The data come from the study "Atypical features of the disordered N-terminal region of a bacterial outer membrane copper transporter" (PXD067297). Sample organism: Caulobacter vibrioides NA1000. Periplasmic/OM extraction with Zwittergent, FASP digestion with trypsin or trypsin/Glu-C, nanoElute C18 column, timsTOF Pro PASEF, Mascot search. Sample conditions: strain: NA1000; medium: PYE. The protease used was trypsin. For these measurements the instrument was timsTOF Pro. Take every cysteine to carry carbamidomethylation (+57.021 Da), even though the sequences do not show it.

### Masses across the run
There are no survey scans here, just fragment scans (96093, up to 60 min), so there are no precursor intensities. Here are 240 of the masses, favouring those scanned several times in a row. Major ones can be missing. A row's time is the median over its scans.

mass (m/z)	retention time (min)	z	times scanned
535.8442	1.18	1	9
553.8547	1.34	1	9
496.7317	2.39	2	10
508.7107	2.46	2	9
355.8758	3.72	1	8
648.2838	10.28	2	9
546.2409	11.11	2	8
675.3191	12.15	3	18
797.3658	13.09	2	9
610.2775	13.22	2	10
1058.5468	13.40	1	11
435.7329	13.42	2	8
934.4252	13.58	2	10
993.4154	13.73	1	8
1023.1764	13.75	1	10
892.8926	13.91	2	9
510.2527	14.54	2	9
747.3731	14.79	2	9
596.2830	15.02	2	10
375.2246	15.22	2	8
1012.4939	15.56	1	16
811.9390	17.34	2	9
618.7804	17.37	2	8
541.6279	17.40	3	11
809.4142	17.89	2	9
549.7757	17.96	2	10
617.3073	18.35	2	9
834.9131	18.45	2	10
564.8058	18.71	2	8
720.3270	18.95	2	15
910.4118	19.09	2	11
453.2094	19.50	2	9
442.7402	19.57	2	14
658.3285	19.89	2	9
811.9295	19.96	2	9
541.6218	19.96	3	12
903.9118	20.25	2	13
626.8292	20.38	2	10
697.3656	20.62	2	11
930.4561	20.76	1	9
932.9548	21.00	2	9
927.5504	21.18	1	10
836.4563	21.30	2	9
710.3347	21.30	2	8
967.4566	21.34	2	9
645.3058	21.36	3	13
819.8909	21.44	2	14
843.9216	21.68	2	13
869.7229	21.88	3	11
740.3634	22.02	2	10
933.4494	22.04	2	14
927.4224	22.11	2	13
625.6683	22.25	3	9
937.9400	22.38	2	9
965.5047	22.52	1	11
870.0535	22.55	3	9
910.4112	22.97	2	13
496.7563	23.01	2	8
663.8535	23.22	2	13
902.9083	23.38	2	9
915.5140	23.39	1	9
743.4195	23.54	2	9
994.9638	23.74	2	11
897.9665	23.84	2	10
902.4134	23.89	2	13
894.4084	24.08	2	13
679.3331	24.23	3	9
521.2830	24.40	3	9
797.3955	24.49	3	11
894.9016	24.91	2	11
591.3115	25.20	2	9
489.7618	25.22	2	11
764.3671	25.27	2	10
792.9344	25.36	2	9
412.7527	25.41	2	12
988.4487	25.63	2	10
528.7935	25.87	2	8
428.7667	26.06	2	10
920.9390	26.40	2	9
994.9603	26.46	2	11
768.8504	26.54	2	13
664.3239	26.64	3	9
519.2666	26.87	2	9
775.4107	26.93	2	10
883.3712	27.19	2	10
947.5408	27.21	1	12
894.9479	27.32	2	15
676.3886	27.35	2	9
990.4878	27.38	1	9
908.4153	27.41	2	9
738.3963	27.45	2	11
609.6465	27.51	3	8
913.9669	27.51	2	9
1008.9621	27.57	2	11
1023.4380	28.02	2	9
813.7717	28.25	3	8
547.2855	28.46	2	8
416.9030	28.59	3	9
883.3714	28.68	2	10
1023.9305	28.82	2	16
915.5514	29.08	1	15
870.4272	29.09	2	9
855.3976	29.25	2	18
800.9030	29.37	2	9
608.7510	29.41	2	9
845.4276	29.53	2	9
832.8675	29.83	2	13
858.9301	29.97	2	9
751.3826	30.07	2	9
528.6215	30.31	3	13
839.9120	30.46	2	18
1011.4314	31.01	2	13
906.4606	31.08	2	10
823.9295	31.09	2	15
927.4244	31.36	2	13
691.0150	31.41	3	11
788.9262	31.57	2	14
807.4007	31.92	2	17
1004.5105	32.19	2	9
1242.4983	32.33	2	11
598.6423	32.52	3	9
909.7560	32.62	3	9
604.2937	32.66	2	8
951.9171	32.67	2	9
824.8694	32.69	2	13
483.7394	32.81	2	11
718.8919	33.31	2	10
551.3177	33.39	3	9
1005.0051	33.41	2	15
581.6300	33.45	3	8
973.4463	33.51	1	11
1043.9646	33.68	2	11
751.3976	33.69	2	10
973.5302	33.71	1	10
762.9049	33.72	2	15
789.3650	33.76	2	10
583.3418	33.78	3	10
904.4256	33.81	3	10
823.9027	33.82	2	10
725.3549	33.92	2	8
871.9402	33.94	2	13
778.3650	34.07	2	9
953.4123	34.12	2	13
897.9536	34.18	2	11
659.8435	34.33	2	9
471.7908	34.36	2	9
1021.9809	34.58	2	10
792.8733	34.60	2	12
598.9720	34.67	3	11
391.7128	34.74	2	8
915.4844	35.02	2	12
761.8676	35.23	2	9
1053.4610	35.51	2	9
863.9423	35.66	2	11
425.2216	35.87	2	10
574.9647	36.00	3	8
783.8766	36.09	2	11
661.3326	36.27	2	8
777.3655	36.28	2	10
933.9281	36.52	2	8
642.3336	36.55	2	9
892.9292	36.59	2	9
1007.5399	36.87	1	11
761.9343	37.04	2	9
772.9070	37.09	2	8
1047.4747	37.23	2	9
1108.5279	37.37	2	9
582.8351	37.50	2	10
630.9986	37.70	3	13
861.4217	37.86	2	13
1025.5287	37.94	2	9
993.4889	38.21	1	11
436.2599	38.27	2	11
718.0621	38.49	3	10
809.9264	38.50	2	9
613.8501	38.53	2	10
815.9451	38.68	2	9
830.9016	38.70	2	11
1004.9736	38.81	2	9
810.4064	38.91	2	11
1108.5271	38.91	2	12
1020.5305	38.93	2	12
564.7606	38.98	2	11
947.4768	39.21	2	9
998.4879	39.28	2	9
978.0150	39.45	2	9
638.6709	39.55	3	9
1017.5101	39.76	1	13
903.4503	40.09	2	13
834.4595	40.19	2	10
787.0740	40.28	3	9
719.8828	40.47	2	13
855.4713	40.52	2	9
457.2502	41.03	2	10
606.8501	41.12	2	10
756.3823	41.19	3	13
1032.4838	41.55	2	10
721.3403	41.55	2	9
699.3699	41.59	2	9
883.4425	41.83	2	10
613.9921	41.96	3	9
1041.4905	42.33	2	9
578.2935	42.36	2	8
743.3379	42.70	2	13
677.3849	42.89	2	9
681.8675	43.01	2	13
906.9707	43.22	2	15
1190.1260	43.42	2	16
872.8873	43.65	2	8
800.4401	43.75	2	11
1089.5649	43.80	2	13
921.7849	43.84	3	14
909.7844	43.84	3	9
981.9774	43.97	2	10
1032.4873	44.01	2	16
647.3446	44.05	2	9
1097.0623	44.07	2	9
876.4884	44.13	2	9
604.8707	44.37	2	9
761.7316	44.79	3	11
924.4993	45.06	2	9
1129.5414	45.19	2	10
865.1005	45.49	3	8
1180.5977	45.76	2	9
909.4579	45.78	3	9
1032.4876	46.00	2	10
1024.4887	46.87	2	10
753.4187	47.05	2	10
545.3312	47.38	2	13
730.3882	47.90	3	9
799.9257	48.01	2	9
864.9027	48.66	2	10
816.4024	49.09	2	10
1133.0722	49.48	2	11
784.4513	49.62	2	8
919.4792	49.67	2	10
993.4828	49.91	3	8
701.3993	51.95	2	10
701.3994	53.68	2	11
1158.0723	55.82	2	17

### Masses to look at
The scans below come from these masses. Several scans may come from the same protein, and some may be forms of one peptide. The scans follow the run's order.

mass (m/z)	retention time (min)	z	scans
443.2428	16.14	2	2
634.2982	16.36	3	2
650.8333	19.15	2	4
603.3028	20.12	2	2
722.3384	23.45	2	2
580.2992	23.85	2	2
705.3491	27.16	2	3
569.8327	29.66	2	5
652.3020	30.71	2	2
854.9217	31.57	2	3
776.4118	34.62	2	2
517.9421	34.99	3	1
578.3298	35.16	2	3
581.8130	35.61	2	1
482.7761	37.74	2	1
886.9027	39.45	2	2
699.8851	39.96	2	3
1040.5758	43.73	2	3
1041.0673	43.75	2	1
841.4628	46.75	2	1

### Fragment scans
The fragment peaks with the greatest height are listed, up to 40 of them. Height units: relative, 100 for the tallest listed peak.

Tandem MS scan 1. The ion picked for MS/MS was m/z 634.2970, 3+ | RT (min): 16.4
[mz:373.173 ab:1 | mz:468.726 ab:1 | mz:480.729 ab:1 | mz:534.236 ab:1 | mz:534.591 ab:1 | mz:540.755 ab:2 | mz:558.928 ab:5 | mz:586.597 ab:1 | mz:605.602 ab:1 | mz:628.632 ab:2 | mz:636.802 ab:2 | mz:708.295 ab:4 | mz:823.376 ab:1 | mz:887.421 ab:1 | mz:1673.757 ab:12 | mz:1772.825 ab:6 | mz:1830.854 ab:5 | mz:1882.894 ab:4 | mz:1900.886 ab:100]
Fragment annotation: 708.295 = y_6 | 636.802 = y_11 2+ | 1673.757 = y_15 | 1772.825 = y_16 +V | 540.755 = b_11 2+ | 1900.886 = p
First choice: AGVGQTDKEGHIDMSAER - highly likely, 90%
From: Nickel-cobalt-cadmium resistance protein NccB (CCNA_02807, A0A0H3CAR8)

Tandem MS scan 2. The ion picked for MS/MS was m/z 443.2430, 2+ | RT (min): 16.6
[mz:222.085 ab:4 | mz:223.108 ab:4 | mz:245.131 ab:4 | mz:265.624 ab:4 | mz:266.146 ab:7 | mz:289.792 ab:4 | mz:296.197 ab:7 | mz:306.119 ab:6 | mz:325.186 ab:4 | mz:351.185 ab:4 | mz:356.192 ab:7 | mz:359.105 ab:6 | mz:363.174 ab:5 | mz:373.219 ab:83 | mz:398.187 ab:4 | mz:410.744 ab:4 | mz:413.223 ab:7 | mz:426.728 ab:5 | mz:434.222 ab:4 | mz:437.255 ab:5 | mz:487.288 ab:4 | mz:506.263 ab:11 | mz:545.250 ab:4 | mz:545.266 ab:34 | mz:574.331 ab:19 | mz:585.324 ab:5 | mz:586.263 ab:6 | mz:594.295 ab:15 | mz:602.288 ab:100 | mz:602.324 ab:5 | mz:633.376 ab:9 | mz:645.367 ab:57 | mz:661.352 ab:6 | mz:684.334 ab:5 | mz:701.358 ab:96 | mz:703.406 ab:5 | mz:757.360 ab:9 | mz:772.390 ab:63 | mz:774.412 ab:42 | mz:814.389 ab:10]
Fragment annotation: 373.219 = y_3 +PTR | 545.266 = y_5 +GD | 602.288 = y_6 +G | 701.358 = y_7 +V | 351.185 = y_7 2+ | 772.390 = y_8 +A | 356.192 = y_3-NH3 | 684.334 = y_7-NH3
First choice: LAVGGDPTR - almost certain, 99%
From: tRNA N6-adenosine threonylcarbamoyltransferase (tsaD, Q9ABZ9)

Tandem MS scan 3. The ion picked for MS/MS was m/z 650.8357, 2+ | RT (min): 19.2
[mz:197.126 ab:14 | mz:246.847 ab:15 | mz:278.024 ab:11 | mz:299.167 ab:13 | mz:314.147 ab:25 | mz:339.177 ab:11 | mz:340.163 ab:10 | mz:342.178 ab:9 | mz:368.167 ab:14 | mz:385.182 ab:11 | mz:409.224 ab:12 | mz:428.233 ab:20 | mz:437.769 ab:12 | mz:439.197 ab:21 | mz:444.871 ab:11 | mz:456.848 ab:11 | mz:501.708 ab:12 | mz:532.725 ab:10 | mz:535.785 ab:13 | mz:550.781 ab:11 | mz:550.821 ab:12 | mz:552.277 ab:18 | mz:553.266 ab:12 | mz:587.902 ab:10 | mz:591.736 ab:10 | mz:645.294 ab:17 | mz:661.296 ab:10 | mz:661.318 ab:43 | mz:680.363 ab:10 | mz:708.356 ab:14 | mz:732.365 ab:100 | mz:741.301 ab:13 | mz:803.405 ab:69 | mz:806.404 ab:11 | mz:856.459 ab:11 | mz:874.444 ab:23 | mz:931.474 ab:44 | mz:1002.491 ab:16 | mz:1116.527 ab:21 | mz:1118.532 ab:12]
Fragment annotation: 661.318 = y_7 | 732.365 = y_8 +A | 803.405 = y_9 +A | 874.444 = y_10 +A | 931.474 = y_11 +G | 1002.491 = y_12 +A | 1116.527 = y_13 +N | 299.167 = b_3 +AIN | 409.224 = b_5-H2O | 552.277 = b_7-NH3 | 314.147 = NAGA internal
First choice: AINAGAAAGVSADGR - almost certain, 99%
From: Nickel-cobalt-cadmium resistance protein NccB (CCNA_02807, A0A0H3CAR8)

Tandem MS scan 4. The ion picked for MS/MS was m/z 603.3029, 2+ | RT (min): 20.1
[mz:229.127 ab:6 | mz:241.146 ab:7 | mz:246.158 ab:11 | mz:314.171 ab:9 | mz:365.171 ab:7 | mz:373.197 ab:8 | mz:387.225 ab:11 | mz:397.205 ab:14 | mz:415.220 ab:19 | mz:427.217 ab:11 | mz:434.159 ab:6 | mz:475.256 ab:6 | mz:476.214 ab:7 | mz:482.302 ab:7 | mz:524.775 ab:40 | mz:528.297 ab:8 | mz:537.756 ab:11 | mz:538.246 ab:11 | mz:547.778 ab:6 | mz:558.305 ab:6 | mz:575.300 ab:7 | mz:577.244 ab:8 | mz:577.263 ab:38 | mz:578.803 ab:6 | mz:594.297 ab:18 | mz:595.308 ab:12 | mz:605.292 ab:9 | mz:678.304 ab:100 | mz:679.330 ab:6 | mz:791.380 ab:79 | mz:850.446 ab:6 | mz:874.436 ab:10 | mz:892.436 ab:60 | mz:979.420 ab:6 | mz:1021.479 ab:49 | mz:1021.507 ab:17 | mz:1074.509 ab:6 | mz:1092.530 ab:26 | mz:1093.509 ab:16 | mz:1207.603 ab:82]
Fragment annotation: 246.158 = y_2 +AR | 476.214 = y_4 +DD | 577.263 = y_5 +T | 678.304 = y_6 +T | 791.380 = y_7 +L | 892.436 = y_8 +T | 1021.479 = y_9 +E | 1092.530 = y_10 +A | 314.171 = b_3 +IAE | 415.220 = b_4 +T | 528.297 = b_5 +L | 229.127 = y_2-NH3 | 874.436 = y_8-H2O | 1074.509 = y_10-H2O | 537.756 = y_10-H2O 2+ | 538.246 = y_10-NH3 2+ | 397.205 = b_4-H2O | 387.225 = a_4 | 594.297 = p-H2O 2+
First choice: IAETLTTDDAR - almost certain, 99%
From: tRNA N6-adenosine threonylcarbamoyltransferase (tsaD, Q9ABZ9)

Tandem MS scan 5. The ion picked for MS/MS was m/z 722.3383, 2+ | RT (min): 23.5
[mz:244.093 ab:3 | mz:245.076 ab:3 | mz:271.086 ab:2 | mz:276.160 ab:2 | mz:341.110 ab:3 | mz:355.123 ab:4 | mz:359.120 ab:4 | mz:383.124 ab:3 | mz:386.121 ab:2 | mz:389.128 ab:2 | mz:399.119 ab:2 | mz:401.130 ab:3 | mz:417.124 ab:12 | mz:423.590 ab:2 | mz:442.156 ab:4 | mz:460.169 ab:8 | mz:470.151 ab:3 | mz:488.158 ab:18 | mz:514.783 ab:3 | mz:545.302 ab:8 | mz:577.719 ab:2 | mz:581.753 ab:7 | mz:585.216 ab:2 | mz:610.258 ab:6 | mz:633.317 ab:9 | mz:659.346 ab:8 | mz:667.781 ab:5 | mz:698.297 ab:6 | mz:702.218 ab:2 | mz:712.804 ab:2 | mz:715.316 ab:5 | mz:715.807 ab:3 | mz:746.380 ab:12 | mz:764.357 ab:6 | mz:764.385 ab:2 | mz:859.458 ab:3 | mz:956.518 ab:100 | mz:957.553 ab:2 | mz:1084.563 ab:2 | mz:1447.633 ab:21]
Fragment annotation: 545.302 = y_4 | 659.346 = y_5 +N | 746.380 = y_6 +S | 859.458 = y_7 +L | 956.518 = y_8 +P | 1084.563 = y_10 +GA | 245.076 = b_2 +DE | 417.124 = b_4 +DG | 488.158 = b_5 +A | 585.216 = b_6 +P | 698.297 = b_7 +L | 399.119 = b_4-H2O | 470.151 = b_5-H2O | 389.128 = a_4 | 460.169 = a_5 | 244.093 = DGA internal
First choice: DEDGAPLSNQEIR - almost certain, 99%
From: Cytochrome P450 family protein (CCNA_03092, A0A0H3CCC4)

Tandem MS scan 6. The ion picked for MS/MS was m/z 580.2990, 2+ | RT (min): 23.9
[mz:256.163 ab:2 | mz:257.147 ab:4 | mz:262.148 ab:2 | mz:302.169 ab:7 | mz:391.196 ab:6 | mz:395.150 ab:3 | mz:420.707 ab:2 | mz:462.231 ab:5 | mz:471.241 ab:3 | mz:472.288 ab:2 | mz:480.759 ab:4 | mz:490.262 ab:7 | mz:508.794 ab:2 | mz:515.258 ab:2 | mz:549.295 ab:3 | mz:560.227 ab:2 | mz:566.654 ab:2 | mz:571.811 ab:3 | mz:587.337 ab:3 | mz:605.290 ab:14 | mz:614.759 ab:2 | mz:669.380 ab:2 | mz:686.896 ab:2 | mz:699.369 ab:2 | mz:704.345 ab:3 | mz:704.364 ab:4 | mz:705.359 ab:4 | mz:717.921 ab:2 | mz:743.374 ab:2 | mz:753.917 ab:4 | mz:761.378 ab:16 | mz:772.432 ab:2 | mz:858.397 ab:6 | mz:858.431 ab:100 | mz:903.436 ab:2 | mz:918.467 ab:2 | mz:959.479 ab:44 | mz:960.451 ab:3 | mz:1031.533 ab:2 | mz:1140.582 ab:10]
Fragment annotation: 262.148 = y_2 +SR | 391.196 = y_3 +E | 490.262 = y_4 +V | 605.290 = y_5 +D | 704.364 = y_6 +V | 761.378 = y_7 +G | 858.431 = y_8 +P | 959.479 = y_9 +T | 302.169 = b_3 +SIT | 743.374 = y_7-H2O | 420.707 = y_8-H2O 2+ | 471.241 = y_9-H2O 2+
First choice: SITPGVDVESR - almost certain, 99%
From: Nickel-cobalt-cadmium resistance protein NccB (CCNA_02807, A0A0H3CAR8)

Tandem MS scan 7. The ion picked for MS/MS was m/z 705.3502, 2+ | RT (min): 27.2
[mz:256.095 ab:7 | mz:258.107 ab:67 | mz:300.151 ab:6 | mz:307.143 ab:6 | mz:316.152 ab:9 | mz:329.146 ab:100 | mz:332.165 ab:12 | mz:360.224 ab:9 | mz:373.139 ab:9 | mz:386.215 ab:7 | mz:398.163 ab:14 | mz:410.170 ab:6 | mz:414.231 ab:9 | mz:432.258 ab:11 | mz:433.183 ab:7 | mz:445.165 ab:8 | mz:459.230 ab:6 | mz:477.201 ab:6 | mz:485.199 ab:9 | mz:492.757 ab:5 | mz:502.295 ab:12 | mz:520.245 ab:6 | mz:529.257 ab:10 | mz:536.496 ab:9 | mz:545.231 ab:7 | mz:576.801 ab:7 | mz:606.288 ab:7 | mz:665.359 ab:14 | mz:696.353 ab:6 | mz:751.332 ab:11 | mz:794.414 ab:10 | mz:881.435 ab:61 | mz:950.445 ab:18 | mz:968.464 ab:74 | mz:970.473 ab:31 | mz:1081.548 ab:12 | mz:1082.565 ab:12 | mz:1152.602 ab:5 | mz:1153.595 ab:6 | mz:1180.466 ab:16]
Fragment annotation: 360.224 = y_4 | 502.295 = y_6 +AA | 665.359 = y_7 +Y | 794.414 = y_8 +E | 881.435 = y_9 +S | 968.464 = y_10 +S | 1081.548 = y_11 +I | 1152.602 = y_12 +A | 576.801 = y_12 2+ | 258.107 = b_3 +DAA | 329.146 = b_4 +A | 529.257 = b_6 +IS | 414.231 = y_5-NH3 | 950.445 = y_10-H2O | 696.353 = p-H2O 2+ | 1153.595 = y_12 M+1
First choice: DAAAISSEYAAAAAK - almost certain, 99%
From: Nickel-cobalt-cadmium resistance protein NccB (CCNA_02807, A0A0H3CAR8)

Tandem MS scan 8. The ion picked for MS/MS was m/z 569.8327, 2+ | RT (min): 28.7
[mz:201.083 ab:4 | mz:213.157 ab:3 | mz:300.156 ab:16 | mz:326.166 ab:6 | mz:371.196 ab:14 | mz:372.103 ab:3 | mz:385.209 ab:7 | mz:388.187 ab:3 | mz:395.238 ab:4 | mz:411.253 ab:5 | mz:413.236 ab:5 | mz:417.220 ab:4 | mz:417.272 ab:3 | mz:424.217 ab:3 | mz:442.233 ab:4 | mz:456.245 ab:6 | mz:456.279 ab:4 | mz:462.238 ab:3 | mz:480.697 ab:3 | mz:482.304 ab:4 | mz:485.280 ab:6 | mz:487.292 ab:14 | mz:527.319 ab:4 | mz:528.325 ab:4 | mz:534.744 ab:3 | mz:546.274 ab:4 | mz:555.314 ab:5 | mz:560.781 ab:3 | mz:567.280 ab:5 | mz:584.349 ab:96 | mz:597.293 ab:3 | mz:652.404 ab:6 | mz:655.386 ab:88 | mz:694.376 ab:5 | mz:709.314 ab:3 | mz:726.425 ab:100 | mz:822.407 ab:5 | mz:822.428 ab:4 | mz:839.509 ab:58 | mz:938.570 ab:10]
Fragment annotation: 487.292 = y_5 | 584.349 = y_6 +P | 655.386 = y_7 +A | 726.425 = y_8 +A | 839.509 = y_9 +L | 938.570 = y_10 +V | 201.083 = b_2 +AE | 300.156 = b_3 +V | 413.236 = b_4 +L | 555.314 = b_6 +AA | 527.319 = a_6 | 213.157 = VL internal
First choice: AEVLAAPAAAVR - almost certain, 99%
From: Cytochrome P450 family protein (CCNA_03092, A0A0H3CCC4)

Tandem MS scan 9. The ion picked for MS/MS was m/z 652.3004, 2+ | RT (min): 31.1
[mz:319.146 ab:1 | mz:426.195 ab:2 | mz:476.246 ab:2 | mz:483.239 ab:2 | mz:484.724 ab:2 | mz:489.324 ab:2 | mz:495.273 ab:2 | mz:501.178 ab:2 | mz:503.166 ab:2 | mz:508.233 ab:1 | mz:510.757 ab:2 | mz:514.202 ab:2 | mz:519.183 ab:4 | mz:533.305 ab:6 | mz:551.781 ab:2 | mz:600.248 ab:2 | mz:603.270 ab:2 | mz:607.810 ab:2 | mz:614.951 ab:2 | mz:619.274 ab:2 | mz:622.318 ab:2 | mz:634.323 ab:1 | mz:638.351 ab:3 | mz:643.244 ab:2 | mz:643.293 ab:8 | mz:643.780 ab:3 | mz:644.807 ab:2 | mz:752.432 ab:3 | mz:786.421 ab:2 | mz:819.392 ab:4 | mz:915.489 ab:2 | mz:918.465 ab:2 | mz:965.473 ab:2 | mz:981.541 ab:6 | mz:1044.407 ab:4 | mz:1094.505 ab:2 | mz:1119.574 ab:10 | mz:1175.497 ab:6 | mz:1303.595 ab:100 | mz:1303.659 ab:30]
Fragment annotation: 638.351 = y_6 | 1175.497 = y_10 | 519.183 = b_4 | 1044.407 = b_9 | 533.305 = y_5-H2O | 501.178 = b_4-H2O | 514.202 = b_9-NH3 2+ | 643.293 = p-H2O 2+ | 643.780 = p-NH3 2+ | 1303.595 = p
First choice: KDCDFSFSGLK - highly likely, 90%
From: tRNA N6-adenosine threonylcarbamoyltransferase (tsaD, Q9ABZ9)

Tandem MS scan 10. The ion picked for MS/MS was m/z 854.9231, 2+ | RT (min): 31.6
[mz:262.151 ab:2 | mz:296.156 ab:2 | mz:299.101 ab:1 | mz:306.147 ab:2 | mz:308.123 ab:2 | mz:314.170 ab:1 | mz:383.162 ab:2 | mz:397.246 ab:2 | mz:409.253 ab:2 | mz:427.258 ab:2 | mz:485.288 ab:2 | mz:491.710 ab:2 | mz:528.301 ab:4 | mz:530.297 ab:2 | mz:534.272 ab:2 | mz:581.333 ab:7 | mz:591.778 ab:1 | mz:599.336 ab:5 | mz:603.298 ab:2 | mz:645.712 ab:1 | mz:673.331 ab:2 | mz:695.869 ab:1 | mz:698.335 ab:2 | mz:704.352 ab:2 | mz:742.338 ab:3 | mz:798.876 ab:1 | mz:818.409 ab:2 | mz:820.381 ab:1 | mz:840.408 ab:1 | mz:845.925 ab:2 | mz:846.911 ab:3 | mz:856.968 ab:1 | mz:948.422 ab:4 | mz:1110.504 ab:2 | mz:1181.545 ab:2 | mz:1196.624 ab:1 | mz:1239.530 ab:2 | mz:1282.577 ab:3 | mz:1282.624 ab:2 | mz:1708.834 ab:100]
Fragment annotation: 1181.545 = y_9 | 1282.577 = y_10 +T | 698.335 = y_11 2+ +I | 314.170 = b_3 +LAE | 427.258 = b_4 +I | 528.301 = b_5 +T | 296.156 = b_3-H2O | 845.925 = p-H2O 2+ | 1708.834 = p
First choice: LAEITERRM[Oxidation]AAEM[Oxidation]R - about even, 45%
From: Flagellar FliJ protein (fliJ, B8H364), if the peptide is right

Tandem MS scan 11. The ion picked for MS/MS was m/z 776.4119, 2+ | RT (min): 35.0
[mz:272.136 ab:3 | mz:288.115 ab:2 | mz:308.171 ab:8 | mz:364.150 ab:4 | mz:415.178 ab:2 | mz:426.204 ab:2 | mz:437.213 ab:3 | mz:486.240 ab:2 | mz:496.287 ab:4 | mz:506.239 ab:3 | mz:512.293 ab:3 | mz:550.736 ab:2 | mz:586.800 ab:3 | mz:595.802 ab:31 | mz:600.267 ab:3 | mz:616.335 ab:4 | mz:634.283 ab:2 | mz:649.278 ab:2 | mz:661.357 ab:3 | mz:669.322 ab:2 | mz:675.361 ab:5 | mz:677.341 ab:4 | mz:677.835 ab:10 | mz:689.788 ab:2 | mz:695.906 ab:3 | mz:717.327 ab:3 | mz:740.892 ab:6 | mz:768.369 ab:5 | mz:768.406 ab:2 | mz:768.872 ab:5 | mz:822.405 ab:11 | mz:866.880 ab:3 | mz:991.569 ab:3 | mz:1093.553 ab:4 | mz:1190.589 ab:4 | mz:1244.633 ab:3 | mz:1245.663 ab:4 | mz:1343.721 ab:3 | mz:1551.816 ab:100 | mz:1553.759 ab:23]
Fragment annotation: 616.335 = y_6 | 1244.633 = y_12 | 1343.721 = y_13 +V | 740.892 = y_14 2+ +H | 308.171 = b_3 +AHV | 437.213 = b_4 +E | 506.239 = b_5-H2O | 1551.816 = p
First choice: AHVESIDAIAAEAVR - highly likely, 90%
From: tRNA N6-adenosine threonylcarbamoyltransferase (tsaD, Q9ABZ9)

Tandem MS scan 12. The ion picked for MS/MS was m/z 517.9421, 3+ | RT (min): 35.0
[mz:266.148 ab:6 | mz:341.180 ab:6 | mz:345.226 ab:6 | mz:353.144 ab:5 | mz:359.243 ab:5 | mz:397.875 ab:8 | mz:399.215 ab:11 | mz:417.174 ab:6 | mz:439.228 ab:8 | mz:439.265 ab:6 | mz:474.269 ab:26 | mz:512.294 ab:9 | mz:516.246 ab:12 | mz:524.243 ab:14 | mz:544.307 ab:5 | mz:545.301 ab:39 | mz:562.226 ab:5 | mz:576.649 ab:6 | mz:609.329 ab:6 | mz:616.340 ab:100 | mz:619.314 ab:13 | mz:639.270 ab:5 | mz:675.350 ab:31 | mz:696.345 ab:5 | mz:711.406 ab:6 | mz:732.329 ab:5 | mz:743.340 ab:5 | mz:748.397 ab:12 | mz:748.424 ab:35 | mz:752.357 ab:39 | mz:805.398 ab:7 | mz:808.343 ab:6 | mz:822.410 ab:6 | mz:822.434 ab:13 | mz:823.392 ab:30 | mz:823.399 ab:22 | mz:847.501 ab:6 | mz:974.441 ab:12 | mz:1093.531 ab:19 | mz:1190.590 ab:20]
Fragment annotation: 345.226 = y_3 +AVR | 474.269 = y_4 +E | 545.301 = y_5 +A | 616.340 = y_6 +A | 524.243 = b_5 | 752.357 = b_7 +ID | 823.392 = b_8 +A | 711.406 = y_7-H2O | 619.314 = b_6-H2O | 805.398 = b_8-H2O
First choice: AHVESIDAIAAEAVR - almost certain, 99%
From: tRNA N6-adenosine threonylcarbamoyltransferase (tsaD, Q9ABZ9)

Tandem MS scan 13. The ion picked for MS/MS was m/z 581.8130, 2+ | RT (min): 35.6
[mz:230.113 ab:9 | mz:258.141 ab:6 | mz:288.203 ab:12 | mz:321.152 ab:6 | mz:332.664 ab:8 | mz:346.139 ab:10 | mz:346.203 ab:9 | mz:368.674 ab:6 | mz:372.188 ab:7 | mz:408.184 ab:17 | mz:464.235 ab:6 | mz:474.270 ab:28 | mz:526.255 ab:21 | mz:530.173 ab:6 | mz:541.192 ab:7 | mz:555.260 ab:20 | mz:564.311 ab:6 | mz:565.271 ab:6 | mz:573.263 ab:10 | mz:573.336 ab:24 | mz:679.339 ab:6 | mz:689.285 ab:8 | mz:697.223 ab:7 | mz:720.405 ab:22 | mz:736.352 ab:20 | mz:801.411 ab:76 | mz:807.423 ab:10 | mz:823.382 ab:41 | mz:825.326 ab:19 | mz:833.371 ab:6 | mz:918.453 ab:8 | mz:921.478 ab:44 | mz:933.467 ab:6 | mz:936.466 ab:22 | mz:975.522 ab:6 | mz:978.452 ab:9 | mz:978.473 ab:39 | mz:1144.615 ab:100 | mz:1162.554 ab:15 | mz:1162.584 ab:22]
Fragment annotation: 288.203 = y_2 +LR | 474.270 = y_4 +GE | 573.336 = y_5 +V | 720.405 = y_6 +F | 921.478 = y_9 +GGS | 573.263 = b_6-NH3
First choice: QLGGSFVGELR - almost certain, 99%
From: Cytochrome P450 family protein (CCNA_03092, A0A0H3CCC4)

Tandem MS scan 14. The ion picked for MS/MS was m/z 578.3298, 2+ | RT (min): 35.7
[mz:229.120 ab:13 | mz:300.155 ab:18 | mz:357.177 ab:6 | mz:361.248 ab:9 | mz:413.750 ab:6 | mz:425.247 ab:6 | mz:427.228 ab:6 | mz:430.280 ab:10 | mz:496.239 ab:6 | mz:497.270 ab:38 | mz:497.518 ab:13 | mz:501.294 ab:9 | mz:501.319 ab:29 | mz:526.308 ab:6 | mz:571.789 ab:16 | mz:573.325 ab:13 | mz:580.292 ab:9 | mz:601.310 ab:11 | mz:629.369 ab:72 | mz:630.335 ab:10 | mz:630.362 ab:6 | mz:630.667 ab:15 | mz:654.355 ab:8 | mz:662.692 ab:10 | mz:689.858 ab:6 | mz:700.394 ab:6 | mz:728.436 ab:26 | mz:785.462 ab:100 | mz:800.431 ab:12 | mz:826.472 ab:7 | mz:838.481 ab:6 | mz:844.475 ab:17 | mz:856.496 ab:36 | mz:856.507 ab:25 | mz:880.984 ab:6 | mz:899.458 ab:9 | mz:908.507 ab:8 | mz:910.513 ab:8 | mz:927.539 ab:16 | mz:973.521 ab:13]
Fragment annotation: 430.280 = y_4 | 501.319 = y_5 +A | 629.369 = y_6 +Q | 728.436 = y_7 +V | 785.462 = y_8 +G | 856.496 = y_9 +A | 927.539 = y_10 +A | 229.120 = b_2 +DL | 300.155 = b_3 +A | 910.513 = b_10
First choice: DLAAGVQAAIAR - almost certain, 99%
From: tRNA N6-adenosine threonylcarbamoyltransferase (tsaD, Q9ABZ9)

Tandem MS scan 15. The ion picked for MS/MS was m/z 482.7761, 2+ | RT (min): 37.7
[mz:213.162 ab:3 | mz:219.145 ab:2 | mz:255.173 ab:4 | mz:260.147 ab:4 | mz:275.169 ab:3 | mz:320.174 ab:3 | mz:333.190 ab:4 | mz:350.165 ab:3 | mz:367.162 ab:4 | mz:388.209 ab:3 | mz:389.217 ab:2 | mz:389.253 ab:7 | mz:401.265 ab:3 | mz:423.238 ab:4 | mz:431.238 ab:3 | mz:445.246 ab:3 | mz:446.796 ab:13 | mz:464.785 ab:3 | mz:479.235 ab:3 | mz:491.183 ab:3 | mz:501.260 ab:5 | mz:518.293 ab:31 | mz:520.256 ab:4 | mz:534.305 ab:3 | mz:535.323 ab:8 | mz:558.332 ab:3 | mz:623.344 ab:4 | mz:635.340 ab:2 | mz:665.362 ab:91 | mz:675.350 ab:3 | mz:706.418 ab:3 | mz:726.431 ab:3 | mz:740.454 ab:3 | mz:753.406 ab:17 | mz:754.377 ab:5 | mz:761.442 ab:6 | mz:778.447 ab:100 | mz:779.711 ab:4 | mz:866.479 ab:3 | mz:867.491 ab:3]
Fragment annotation: 389.253 = y_3 +TLR | 518.293 = y_4 +E | 665.362 = y_5 +F | 333.190 = y_5 2+ | 778.447 = y_6 +L | 213.162 = VL internal
First choice: SVLFETLR - almost certain, 99%
From: Cytochrome P450 family protein (CCNA_03092, A0A0H3CCC4)

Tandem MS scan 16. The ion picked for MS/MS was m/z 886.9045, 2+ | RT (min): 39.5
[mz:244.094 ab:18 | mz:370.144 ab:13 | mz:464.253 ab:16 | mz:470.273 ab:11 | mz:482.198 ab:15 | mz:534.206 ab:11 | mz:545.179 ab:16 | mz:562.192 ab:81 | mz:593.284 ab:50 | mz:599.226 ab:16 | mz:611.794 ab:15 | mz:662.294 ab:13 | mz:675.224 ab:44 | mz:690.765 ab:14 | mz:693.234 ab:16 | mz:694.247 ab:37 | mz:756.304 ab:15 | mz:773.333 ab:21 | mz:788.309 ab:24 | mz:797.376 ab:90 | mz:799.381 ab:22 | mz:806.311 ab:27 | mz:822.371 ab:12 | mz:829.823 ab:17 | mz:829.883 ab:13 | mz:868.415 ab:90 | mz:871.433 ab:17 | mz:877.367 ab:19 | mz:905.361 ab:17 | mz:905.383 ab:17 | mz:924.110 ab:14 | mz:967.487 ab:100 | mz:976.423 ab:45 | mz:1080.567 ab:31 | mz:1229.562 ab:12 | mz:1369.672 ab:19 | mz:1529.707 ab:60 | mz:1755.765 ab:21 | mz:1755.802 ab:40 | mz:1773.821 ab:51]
Fragment annotation: 464.253 = y_4 | 593.284 = y_5 +E | 797.376 = y_7 +GF | 868.415 = y_8 +A | 967.487 = y_9 +V | 1080.567 = y_10 +L | 1369.672 = y_13 +GTM | 1529.707 = y_14 +C | 244.094 = b_2 +DQ | 562.192 = b_5 +CGT | 693.234 = b_6 +M | 806.311 = b_7 +L | 905.383 = b_8 +V | 976.423 = b_9 +A | 675.224 = b_6-H2O | 788.309 = b_7-H2O
First choice: DQCGTMLVAGFETTSR - almost certain, 99%
From: Cytochrome P450 family protein (CCNA_03092, A0A0H3CCC4)

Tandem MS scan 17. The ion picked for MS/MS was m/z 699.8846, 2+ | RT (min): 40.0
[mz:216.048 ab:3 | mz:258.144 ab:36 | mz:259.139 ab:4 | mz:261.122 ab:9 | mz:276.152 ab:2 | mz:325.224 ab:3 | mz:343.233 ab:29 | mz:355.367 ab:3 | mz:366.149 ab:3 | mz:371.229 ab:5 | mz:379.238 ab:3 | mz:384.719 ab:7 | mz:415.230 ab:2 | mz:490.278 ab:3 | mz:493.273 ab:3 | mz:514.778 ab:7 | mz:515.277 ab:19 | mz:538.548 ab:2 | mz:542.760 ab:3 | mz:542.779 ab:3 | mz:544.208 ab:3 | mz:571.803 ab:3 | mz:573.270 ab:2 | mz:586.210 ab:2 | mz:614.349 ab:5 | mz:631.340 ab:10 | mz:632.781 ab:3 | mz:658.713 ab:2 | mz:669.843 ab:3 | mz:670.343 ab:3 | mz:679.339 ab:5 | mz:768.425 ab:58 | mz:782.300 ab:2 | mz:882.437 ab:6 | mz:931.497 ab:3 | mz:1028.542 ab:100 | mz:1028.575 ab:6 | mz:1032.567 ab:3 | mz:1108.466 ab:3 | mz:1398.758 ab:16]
Fragment annotation: 276.152 = y_2 +EK | 614.349 = y_6 | 768.425 = y_8 +PG | 384.719 = y_8 2+ | 931.497 = y_9 +Y | 1028.542 = y_10 +P | 514.778 = y_10 2+ | 258.144 = b_3 +SLG | 371.229 = b_4 +L | 631.340 = b_6 +PY | 343.233 = a_4 | 1398.758 = p | 261.122 = PY internal | 493.273 = PGGPAL internal
First choice: SLGLPYPGGPALEK - highly likely, 90%
From: tRNA N6-adenosine threonylcarbamoyltransferase (tsaD, Q9ABZ9)

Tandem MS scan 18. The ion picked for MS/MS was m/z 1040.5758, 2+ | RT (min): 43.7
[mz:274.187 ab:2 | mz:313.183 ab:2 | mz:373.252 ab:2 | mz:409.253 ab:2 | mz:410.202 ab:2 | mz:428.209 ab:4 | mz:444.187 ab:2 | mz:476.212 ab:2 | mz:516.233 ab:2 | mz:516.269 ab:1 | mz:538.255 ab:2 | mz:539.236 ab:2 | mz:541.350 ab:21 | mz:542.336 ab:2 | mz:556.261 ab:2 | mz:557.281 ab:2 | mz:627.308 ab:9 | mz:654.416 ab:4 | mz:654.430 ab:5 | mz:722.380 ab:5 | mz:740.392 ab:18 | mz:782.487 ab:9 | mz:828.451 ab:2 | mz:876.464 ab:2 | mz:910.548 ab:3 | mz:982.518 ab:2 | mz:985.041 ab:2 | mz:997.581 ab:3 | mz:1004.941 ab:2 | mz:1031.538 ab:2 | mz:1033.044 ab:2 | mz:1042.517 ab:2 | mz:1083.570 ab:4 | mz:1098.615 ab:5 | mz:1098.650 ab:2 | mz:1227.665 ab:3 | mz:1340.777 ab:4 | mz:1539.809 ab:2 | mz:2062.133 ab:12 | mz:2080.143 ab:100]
Fragment annotation: 274.187 = y_2 +VR | 373.252 = y_3 +V | 541.350 = y_5 +PA | 654.430 = y_6 +L | 782.487 = y_8 +GA | 910.548 = y_9 +Q | 997.581 = y_10 +S | 1098.615 = y_11 +T | 1227.665 = y_12 +E | 313.183 = b_4 | 428.209 = b_5 +D | 627.308 = b_7 +QA | 740.392 = b_8 +L | 982.518 = b_10 +IE | 1083.570 = b_11 +T | 1539.809 = b_16 | 410.202 = b_5-H2O | 538.255 = b_6-H2O | 539.236 = b_6-NH3 | 722.380 = b_8-H2O | 2080.143 = p
First choice: IAAGDQALIETSQGALPAVVR - almost certain, 99%
From: Nickel-cobalt-cadmium resistance protein NccB (CCNA_02807, A0A0H3CAR8)

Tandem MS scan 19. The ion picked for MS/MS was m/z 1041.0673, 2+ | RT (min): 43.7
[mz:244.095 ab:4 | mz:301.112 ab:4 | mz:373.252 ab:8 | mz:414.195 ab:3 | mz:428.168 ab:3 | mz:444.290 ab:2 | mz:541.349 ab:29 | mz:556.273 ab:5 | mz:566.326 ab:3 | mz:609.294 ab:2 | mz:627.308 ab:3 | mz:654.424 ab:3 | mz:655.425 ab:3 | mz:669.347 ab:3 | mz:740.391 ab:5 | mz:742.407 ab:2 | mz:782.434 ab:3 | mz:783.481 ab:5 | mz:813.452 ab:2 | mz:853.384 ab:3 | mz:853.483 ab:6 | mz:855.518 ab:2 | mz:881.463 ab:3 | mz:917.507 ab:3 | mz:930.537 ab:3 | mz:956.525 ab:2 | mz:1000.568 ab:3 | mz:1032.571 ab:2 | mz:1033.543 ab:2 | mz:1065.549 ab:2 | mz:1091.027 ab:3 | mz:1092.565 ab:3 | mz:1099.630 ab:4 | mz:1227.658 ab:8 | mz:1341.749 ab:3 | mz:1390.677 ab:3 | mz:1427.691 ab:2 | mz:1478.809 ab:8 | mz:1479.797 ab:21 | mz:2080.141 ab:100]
Fragment annotation: 373.252 = y_3 +VVR | 444.290 = y_4 +A | 541.349 = y_5 +P | 654.424 = y_6 +L | 1099.630 = y_11 | 1341.749 = y_13 +IE | 556.273 = b_6 | 627.308 = b_7 +A | 740.391 = b_8 +L | 853.483 = b_9 +I | 1427.691 = b_15 | 609.294 = b_7-H2O | 1065.549 = b_11-H2O | 1032.571 = p-NH3 2+ | 301.112 = GDQ internal
First choice: IAAGDQALIETSQ[Deamidated]GALPAVVR - less likely, 35%; IAAGDQALIETSQGALPAVVR isolated at M+1 - less likely, 25%
From: Nickel-cobalt-cadmium resistance protein NccB (CCNA_02807, A0A0H3CAR8), if the peptide is right

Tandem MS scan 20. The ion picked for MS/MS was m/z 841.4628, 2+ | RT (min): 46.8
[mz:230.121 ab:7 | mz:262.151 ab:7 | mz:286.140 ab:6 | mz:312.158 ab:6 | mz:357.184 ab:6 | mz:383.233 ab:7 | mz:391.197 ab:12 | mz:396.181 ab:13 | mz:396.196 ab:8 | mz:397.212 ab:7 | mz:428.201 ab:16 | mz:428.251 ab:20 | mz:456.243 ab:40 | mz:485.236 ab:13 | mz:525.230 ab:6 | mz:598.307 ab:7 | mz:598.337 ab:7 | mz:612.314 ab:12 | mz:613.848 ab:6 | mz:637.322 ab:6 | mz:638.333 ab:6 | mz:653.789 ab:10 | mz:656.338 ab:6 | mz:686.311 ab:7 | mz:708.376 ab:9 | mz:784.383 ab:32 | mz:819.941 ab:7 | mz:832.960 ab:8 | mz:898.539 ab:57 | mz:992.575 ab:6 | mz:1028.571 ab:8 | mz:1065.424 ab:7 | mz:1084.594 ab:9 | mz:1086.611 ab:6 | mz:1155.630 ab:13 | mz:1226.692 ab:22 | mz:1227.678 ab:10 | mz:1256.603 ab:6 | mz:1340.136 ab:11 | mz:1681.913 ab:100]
Fragment annotation: 262.151 = y_2 +SR | 391.197 = y_3 +E | 898.539 = y_8 | 1084.594 = y_10 +GE | 1155.630 = y_11 +A | 1226.692 = y_12 +A | 613.848 = y_12 2+ | 286.140 = b_3 +LGD | 456.243 = b_5 +AV | 784.383 = b_9 | 637.322 = b_8-H2O | 428.251 = a_5 | 832.960 = p-NH3 2+ | 1681.913 = p | 397.212 = GEPL internal
First choice: LGDAVAAGEPLALIESR - highly likely, 90%
From: Nickel-cobalt-cadmium resistance protein NccB (CCNA_02807, A0A0H3CAR8)

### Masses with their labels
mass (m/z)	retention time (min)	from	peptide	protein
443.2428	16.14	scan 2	LAVGGDPTR	tsaD
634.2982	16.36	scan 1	AGVGQTDKEGHIDMSAER	Nickel-cobalt-cadmium resistance protein NccB (A0A0H3CAR8)
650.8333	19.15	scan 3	AINAGAAAGVSADGR	Nickel-cobalt-cadmium resistance protein NccB (A0A0H3CAR8)
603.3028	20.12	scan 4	IAETLTTDDAR	tsaD
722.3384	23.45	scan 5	DEDGAPLSNQEIR	Cytochrome P450 family protein (A0A0H3CCC4)
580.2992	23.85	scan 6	SITPGVDVESR	Nickel-cobalt-cadmium resistance protein NccB (A0A0H3CAR8)
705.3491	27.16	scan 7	DAAAISSEYAAAAAK	Nickel-cobalt-cadmium resistance protein NccB (A0A0H3CAR8)
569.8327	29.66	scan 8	AEVLAAPAAAVR	Cytochrome P450 family protein (A0A0H3CCC4)
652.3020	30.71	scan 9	KDCDFSFSGLK	tsaD
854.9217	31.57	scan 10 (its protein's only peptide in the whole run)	LAEITERRM[Oxidation]AAEM[Oxidation]R (only a guess)	fliJ, if the peptide is right (rests on one peptide)
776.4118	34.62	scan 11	AHVESIDAIAAEAVR	tsaD
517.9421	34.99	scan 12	AHVESIDAIAAEAVR	tsaD
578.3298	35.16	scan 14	DLAAGVQAAIAR	tsaD
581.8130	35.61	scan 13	QLGGSFVGELR	Cytochrome P450 family protein (A0A0H3CCC4)
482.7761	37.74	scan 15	SVLFETLR	Cytochrome P450 family protein (A0A0H3CCC4)
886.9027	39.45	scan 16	DQCGTMLVAGFETTSR	Cytochrome P450 family protein (A0A0H3CCC4)
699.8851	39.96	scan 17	SLGLPYPGGPALEK	tsaD
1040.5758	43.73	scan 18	IAAGDQALIETSQGALPAVVR	Nickel-cobalt-cadmium resistance protein NccB (A0A0H3CAR8)
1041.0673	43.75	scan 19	IAAGDQALIETSQ[Deamidated]GALPAVVR (only a guess)	Nickel-cobalt-cadmium resistance protein NccB (A0A0H3CAR8), if the peptide is right
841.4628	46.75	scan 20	LGDAVAAGEPLALIESR	Nickel-cobalt-cadmium resistance protein NccB (A0A0H3CAR8)

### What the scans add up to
- Scans 1, 3, 6, 7, 18 and 20: 6 peptides of Nickel-cobalt-cadmium resistance protein NccB (CCNA_02807, A0A0H3CAR8). These scans cover residues 65-82, 133-164, 206-220 and 272-303 of its 411 residues. Scan 19 may belong here too.
- Scans 2, 4, 9, 11, 12, 14 and 17: 6 peptides of tRNA N6-adenosine threonylcarbamoyltransferase (tsaD, Q9ABZ9). These scans cover residues 62-76, 183-205, 216-226, 232-242 and 244-255 of its 367 residues.
- Scans 5, 8, 13, 15 and 16: 5 peptides of Cytochrome P450 family protein (CCNA_03092, A0A0H3CCC4). These scans cover residues 21-31, 249-277, 298-309 and 322-329 of its 458 residues.